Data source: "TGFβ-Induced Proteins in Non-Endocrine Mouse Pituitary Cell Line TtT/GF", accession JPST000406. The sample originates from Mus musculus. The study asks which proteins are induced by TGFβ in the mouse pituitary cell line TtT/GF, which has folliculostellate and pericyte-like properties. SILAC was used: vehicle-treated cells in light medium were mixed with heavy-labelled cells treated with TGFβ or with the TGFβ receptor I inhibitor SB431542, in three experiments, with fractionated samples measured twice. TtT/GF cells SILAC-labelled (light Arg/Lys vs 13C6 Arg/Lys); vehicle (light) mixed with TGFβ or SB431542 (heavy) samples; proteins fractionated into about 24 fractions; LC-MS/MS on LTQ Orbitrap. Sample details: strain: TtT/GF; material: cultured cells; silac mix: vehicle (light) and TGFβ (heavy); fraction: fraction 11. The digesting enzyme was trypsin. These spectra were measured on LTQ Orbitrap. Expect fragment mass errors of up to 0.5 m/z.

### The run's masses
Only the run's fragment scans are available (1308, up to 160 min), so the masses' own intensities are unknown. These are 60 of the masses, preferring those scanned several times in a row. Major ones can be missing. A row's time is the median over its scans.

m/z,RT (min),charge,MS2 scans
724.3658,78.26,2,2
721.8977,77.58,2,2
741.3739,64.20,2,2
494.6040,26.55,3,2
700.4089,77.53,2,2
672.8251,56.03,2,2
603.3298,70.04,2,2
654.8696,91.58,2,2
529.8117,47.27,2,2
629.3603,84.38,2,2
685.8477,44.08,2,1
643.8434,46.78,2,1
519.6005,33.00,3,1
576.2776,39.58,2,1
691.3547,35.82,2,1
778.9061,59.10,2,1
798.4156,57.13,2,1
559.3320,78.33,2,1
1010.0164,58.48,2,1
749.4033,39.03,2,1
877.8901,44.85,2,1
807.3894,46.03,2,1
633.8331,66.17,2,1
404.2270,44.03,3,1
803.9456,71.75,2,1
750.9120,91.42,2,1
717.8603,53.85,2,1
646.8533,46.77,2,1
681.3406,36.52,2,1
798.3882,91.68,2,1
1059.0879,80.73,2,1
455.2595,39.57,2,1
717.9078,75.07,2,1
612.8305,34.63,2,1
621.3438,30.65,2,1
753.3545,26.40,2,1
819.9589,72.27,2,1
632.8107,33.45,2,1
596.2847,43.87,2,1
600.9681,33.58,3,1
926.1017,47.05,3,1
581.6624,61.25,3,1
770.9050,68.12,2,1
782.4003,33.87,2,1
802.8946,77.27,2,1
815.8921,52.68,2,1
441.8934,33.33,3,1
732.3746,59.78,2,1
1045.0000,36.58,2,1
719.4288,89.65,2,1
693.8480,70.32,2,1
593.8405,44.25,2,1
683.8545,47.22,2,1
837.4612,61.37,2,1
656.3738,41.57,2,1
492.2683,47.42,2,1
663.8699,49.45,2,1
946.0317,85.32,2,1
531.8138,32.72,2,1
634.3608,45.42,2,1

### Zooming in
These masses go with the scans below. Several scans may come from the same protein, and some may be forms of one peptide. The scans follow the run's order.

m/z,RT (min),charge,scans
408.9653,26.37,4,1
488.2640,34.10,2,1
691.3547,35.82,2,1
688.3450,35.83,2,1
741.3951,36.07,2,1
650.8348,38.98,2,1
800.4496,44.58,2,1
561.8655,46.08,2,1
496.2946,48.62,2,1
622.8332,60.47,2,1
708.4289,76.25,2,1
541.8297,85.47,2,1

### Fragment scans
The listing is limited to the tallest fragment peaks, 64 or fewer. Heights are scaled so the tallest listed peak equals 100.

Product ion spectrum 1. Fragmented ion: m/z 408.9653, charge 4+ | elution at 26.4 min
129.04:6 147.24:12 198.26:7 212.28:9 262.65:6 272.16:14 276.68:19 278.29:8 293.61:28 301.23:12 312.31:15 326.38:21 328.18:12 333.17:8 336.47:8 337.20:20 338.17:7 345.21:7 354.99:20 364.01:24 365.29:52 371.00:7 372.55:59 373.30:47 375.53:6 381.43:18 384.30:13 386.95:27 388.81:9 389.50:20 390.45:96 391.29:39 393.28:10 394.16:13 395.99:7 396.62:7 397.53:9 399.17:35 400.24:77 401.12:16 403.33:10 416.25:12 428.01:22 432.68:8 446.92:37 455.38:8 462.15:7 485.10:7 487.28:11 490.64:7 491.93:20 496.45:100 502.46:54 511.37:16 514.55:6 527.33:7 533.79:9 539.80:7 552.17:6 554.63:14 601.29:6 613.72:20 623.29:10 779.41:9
Peak assignments:
147.24	y1+ +K
428.01	y7++
491.93	y9++ +GA
212.28	b3++ +HRE
552.17	b4+ +E
276.68	b4++
326.38	b5++ +V
779.41	b7+ +GA
390.45	b7++
446.92	b8++ +L
554.63	b10++ +QS
496.45	b13+++ +HIE
129.04	y1-H2O+
381.43	b7-H2O++
623.29	b11++ or a5+
Potential peptides:
1. HREEVGALQSHIEK [99%]
Protein: GRIP and coiled-coil domain-containing protein 1 (Gcc1, Q9D4H2)

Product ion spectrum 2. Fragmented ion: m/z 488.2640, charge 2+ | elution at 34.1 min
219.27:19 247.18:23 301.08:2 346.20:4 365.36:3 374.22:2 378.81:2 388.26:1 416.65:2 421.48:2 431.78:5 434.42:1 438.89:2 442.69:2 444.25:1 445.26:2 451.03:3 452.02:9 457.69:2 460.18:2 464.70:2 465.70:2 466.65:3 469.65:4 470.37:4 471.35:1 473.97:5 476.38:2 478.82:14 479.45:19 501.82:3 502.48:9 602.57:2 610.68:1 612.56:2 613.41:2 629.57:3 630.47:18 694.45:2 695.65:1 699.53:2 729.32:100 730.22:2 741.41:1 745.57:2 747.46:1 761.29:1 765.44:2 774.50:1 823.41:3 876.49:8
Peak assignments:
445.26	y3+ +YEK(+6)
502.48	y4+ +G
630.47	y5+ +Q
729.32	y6+ +V
365.36	y6++
876.49	y7+ +F
438.89	y7++
247.18	b2+ +VF
346.20	b3+ +V
694.45	b6+ +QGY
823.41	b7+ +E
613.41	y5-NH3+
219.27	a2+
479.45	prec-H2O++
730.22	y6+ isotope
Potential peptides:
1. VFVQGYEK(+6) [99%]
Protein: Tyrosine--tRNA ligase, cytoplasmic (Yars1, Q91WQ3)

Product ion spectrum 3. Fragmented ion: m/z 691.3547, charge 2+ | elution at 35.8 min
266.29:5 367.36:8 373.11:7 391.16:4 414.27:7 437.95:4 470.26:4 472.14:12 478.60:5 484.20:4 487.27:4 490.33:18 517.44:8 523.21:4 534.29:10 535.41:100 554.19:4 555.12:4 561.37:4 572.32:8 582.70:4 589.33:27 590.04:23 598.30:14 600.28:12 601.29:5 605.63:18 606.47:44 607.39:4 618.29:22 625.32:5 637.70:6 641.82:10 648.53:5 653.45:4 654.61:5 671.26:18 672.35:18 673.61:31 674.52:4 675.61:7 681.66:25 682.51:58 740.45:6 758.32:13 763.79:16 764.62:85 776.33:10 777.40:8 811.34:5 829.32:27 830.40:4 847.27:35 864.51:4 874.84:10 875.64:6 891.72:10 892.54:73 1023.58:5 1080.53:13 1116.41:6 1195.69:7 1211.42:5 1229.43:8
Peak assignments:
266.29	y2+ +LK(+6)
367.36	y3+ +T
535.41	y5+ +PA
606.47	y6+ +A
764.62	y8+ +AS
892.54	y9+ +Q
1023.58	y10+ +M
1080.53	y11+ +G
1195.69	y12+ +D
598.30	y12++
641.82	y13++ +S
490.33	b5+
618.29	b6+ +Q
776.33	b8+ +AS
847.27	b9+ +A
1116.41	b12+ +PAT
1229.43	b13+ +L
517.44	y5-H2O+
472.14	b5-H2O+
600.28	b6-H2O+
671.26	b7-H2O+
758.32	b8-H2O+
829.32	b9-H2O+
589.33	y6-NH3+ or y12-H2O++
682.51	prec-H2O++
607.39	y6+ isotope
Potential peptides:
1. VSDGMQASAPATLK(+6) [99%]
Protein: Chondroitin sulfate proteoglycan 4 (Cspg4, Q8VHY0)

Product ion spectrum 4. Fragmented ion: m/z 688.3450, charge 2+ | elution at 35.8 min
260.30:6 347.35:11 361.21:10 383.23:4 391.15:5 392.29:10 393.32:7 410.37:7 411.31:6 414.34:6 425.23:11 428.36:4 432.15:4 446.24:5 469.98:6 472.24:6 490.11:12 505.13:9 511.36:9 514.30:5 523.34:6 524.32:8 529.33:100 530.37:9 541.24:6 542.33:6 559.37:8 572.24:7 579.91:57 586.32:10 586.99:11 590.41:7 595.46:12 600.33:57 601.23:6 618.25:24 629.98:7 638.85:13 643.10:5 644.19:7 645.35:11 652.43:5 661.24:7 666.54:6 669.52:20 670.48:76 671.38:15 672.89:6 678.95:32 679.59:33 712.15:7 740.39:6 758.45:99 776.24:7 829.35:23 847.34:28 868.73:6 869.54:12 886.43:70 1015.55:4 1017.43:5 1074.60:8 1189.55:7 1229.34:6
Relative to scan 3, the neutral mass is about 6.02 Da lighter. Recurring here: that scan's b5+, b6+, b8+ and b9+. Moved by the same mass: that scan's y2+ to 260.30, y3+ to 361.21, y5+ to 529.33, y6+ to 600.33, y8+ to 758.45.
Peak assignments:
260.30	y2+ +LK
361.21	y3+ +T
432.15	y4+ +A
529.33	y5+ +P
600.33	y6+ +A
758.45	y8+ +AS
886.43	y9+ +Q
1017.43	y10+ +M
1074.60	y11+ +G
1189.55	y12+ +D
595.46	y12++
638.85	y13++ +S
490.11	b5+
618.25	b6+ +Q
776.24	b8+ +AS
847.34	b9+ +A
1015.55	b11+ +PA
414.34	y4-H2O+
511.36	y5-H2O+
740.39	y8-H2O+
869.54	y9-NH3+
586.32	y12-H2O++
472.24	b5-H2O+
829.35	b9-H2O+
661.24	a7+
679.59	prec-H2O++
530.37	y5+ isotope
Potential peptides:
1. VSDGMQASAPATLK [99%]
Protein: Chondroitin sulfate proteoglycan 4 (Cspg4, Q8VHY0)

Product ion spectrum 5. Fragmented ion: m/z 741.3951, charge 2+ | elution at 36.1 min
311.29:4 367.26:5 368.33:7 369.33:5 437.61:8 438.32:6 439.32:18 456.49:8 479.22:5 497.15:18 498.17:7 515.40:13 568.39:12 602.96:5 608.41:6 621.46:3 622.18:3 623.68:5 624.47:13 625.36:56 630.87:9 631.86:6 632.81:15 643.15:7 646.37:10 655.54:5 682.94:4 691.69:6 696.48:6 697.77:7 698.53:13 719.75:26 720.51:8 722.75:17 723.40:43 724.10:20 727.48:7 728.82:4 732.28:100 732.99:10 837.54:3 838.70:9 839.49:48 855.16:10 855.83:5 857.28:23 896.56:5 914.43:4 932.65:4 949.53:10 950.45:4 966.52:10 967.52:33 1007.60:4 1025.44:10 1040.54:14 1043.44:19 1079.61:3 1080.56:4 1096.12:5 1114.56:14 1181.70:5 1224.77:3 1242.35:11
Peak assignments:
368.33	y3+ +QSK(+6)
439.32	y4+ +A
568.39	y5+ +E
625.36	y6+ +G
839.49	y8+ +TL
967.52	y9+ +Q
1080.56	y10+ +L
1181.70	y11+ +T
655.54	y12++ +Q
515.40	b5+
857.28	b8+ +QTL
914.43	b9+ +G
1043.44	b10+ +E
1114.56	b11+ +A
608.41	y6-NH3+
949.53	y9-H2O+
646.37	y12-H2O++
497.15	b5-H2O+
727.48	b7-NH3+
896.56	b9-H2O+
1025.44	b10-H2O+
1224.77	b12-H2O+
732.28	prec-H2O++
Potential peptides:
1. ATQTLQTLGEAQSK(+6) [99%]
Protein: Myb-binding protein 1A (Mybbp1a, Q7TPV4)

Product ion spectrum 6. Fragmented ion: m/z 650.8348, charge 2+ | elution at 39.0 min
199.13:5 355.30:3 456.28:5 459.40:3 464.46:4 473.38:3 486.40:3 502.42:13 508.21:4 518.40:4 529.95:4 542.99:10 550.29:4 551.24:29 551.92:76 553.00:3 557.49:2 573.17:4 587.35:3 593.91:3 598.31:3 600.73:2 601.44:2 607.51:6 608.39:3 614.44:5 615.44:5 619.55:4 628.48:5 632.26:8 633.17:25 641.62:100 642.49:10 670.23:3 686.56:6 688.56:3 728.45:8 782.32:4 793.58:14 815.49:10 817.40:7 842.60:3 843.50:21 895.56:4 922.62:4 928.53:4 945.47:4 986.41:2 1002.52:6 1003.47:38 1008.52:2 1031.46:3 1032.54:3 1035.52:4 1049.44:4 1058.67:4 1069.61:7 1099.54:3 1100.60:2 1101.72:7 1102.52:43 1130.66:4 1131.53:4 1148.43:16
Peak assignments:
456.28	y4+
557.49	y5+ +T
614.44	y6+ +G
728.45	y7+ +N
843.50	y8+ +D
1003.47	y9+ +C(cam)
502.42	y9++
1102.52	y10+ +V
551.92	y10++
601.44	y11++ +V
199.13	b2+ +VV
573.17	b5+ +VC(cam)D
1049.44	b10+
1148.43	b11+ +V
986.41	y9-NH3+
542.99	y10-H2O++
670.23	b6-NH3+
1031.46	b10-H2O+
1032.54	b10-NH3+
817.40	a8+
641.62	prec-H2O++
Potential peptides:
1. VVVC(cam)DNGTGFVK(+6) [99%]
Protein: Actin-related protein 2 (Actr2, P61161)

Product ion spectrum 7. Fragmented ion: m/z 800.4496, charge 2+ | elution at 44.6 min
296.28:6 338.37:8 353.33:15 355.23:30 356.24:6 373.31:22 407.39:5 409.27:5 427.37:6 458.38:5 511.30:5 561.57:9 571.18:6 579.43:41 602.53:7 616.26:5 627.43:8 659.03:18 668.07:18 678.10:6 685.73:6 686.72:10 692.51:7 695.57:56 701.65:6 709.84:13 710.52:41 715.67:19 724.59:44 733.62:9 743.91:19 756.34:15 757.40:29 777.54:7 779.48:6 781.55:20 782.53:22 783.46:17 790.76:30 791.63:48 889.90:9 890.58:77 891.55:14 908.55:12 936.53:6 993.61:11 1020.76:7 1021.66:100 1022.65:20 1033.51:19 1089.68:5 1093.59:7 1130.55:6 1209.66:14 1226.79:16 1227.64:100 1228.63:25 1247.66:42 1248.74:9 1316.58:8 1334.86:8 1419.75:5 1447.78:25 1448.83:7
Peak assignments:
353.33	y3+ +SLK(+6)
579.43	y5+ +PE
710.52	y6+ +M
936.53	y8+ +PE
1033.51	y9+ +P
1130.55	y10+ +P
1227.64	y11+ +P
695.57	y12++ +R(+6)
743.91	y13++ +P
373.31	b3+ +LPR(+6)
890.58	b8+
1021.66	b9+ +M
511.30	b9++
1247.66	b11+ +PE
1334.86	b12+ +S
668.07	b12++
1447.78	b13+ +L
724.59	b13++
692.51	y6-H2O+
1209.66	y11-H2O+
355.23	b3-H2O+
993.61	a9+
1419.75	a13+
791.63	prec-H2O++
891.55	b8+ isotope
1022.65	b9+ isotope
1228.63	y11+ isotope
1248.74	b11+ isotope
1448.83	b13+ isotope
Potential peptides:
1. LPR(+6)PPPPEMPESLK(+6) [99%]
Protein: Solute carrier family 25 member 3 (Slc25a3, Q8VEM8)

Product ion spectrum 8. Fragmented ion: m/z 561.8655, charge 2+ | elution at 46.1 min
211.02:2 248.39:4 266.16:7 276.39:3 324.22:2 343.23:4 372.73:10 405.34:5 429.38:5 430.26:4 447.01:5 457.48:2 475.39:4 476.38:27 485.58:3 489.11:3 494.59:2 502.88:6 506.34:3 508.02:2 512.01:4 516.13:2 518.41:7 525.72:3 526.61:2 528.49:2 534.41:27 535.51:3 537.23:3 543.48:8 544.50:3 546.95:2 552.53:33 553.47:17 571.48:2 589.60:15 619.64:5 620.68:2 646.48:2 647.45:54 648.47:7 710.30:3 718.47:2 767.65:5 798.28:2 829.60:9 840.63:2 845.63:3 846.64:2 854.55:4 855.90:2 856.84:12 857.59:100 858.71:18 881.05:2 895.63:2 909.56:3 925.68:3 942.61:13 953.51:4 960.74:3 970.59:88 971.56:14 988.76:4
Peak assignments:
476.38	y4+
589.60	y5+ +I
718.47	y6+ +E
960.74	y8+ +LE
276.39	b2+ +R(+6)L
405.34	b3+ +E
534.41	b4+ +E
647.45	b5+ +I
372.73	b6++ +P
857.59	b7+ +L
970.59	b8+ +I
571.48	y5-H2O+
840.63	b7-NH3+
506.34	a4+
829.60	y7-H2O+ or a7+
942.61	y8-H2O+ or a8+
552.53	prec-H2O++
535.51	b4+ isotope
648.47	b5+ isotope
858.71	b7+ isotope
971.56	b8+ isotope
Potential peptides:
1. R(+6)LEEIPLIK(+6) [99%]
Protein: Eukaryotic translation initiation factor 3 subunit A (Eif3a, P23116)

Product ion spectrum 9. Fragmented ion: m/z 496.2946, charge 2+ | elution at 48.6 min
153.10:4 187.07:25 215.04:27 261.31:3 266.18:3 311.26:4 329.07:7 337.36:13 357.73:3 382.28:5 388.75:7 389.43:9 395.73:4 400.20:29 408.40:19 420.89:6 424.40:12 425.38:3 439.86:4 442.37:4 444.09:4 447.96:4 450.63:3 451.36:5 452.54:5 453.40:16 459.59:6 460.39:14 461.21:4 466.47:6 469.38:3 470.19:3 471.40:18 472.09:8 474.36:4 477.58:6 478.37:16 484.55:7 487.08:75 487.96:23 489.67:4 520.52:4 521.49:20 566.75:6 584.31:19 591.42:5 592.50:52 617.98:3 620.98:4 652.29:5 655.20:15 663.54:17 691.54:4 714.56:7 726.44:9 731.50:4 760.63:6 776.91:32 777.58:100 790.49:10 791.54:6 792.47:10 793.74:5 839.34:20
Peak assignments:
337.36	y3+ +AIK(+6)
408.40	y4+ +A
521.49	y5+ +I
261.31	y5++
592.50	y6+ +A
663.54	y7+ +A
777.58	y8+ +N
389.43	y8++
215.04	b2+ +DV
400.20	b4+ +NA
471.40	b5+ +A
584.31	b6+ +I
726.44	b8+ +AA
760.63	y8-NH3+
311.26	b3-H2O+
382.28	b4-H2O+
187.07	a2+
487.08	prec-H2O++
Potential peptides:
1. DVNAAIAAIK(+6) [99%]
Protein: Tubulin alpha-4A chain (Tuba4a, P68368)

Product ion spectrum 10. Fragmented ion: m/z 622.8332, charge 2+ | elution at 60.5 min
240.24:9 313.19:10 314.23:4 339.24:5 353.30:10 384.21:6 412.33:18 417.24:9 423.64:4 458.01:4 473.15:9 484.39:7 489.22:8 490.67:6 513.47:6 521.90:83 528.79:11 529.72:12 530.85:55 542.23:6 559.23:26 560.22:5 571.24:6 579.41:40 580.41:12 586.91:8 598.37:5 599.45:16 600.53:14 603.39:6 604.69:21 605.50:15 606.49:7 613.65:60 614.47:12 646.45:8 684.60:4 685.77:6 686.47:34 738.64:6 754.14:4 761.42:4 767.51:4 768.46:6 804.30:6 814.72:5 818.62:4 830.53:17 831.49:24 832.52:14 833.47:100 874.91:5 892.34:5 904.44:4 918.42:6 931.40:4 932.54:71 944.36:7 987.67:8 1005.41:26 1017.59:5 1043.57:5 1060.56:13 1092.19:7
Peak assignments:
240.24	y2+ +SK(+6)
353.30	y3+ +I
484.39	y4+ +M
599.45	y5+ +D
686.47	y6+ +S
833.47	y7+ +F
417.24	y7++
932.54	y8+ +V
1060.56	y9+ +Q
530.85	y9++
313.19	b3+ +LAQ
412.33	b4+ +V
559.23	b5+ +F
646.45	b6+ +S
761.42	b7+ +D
892.34	b8+ +M
1005.41	b9+ +I
1043.57	y9-NH3+
521.90	y9-H2O++
987.67	b9-H2O+
384.21	a4+
613.65	prec-H2O++
560.22	b5+ isotope
Potential peptides:
1. LAQVFSDMISK(+6) [99%]
Protein: Transferrin receptor protein 1 (Tfrc, Q62351)

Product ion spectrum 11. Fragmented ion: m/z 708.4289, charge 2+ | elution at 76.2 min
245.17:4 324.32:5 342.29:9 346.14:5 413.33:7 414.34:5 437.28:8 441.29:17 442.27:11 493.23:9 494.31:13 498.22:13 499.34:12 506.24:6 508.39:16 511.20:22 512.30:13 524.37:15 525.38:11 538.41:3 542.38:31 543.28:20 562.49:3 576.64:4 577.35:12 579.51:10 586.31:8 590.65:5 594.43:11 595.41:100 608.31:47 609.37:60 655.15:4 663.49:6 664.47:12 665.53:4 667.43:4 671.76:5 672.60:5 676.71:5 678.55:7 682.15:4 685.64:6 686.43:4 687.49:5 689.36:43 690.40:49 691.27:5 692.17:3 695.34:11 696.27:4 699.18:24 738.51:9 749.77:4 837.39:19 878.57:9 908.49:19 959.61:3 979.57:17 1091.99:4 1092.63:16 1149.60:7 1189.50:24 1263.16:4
Peak assignments:
437.28	y4+
508.39	y5+ +A
579.51	y6+ +A
878.57	y9+ +EAV
595.41	y12++ +PTL
538.41	b5+
667.43	b6+ +E
738.51	b7+ +A
837.39	b8+ +V
908.49	b9+ +A
979.57	b10+ +A
1149.60	b12+ +LG
586.31	y12-H2O++
1092.63	y11+ or b11+
Potential peptides:
1. ILPTLEAVAALGNK(+6) [99%]
Protein: Interleukin enhancer-binding factor 2 (Ilf2, Q9CXY6)

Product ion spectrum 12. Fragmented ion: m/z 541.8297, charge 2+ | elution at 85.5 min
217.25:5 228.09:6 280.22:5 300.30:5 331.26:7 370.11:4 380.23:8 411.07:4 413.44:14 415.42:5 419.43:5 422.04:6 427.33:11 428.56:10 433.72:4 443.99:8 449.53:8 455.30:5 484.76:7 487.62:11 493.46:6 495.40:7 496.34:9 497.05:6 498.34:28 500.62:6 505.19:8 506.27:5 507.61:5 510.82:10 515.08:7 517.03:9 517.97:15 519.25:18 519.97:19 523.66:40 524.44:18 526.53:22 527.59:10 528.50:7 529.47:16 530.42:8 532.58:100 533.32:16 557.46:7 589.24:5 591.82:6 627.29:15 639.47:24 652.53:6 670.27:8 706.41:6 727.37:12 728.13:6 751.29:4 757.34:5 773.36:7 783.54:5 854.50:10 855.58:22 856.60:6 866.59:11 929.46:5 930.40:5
Peak assignments:
300.30	y2+ +FK(+6)
413.44	y3+ +L
526.53	y4+ +I
639.47	y5+ +L
866.59	y7+ +NL
217.25	b2+ +DT
331.26	b3+ +N
557.46	b5+ +LL
783.54	b7+ +IL
427.33	b4-NH3+
652.53	b6-H2O+
532.58	prec-H2O++
527.59	y4+ isotope
Potential peptides:
1. DTNLLILFK(+6) [99%]
Protein: Lupus La protein homolog (Ssb, P32067)

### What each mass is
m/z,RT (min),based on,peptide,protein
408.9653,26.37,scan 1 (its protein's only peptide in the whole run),HREEVGALQSHIEK,Gcc1 (rests on one peptide)
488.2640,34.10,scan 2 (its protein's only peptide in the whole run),VFVQGYEK(+6),Yars1 (rests on one peptide)
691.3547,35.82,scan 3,VSDGMQASAPATLK(+6),Cspg4
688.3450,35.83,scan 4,VSDGMQASAPATLK,Cspg4
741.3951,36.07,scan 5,ATQTLQTLGEAQSK(+6),Mybbp1a
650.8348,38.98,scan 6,VVVC(cam)DNGTGFVK(+6),Actr2
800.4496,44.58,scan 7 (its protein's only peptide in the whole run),LPR(+6)PPPPEMPESLK(+6),Slc25a3 (rests on one peptide)
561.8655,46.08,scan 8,R(+6)LEEIPLIK(+6),Eif3a
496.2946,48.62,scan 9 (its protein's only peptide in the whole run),DVNAAIAAIK(+6),Tuba4a (rests on one peptide)
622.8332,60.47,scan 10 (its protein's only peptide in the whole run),LAQVFSDMISK(+6),Tfrc (rests on one peptide)
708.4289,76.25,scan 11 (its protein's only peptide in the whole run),ILPTLEAVAALGNK(+6),Ilf2 (rests on one peptide)
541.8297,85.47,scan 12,DTNLLILFK(+6),Ssb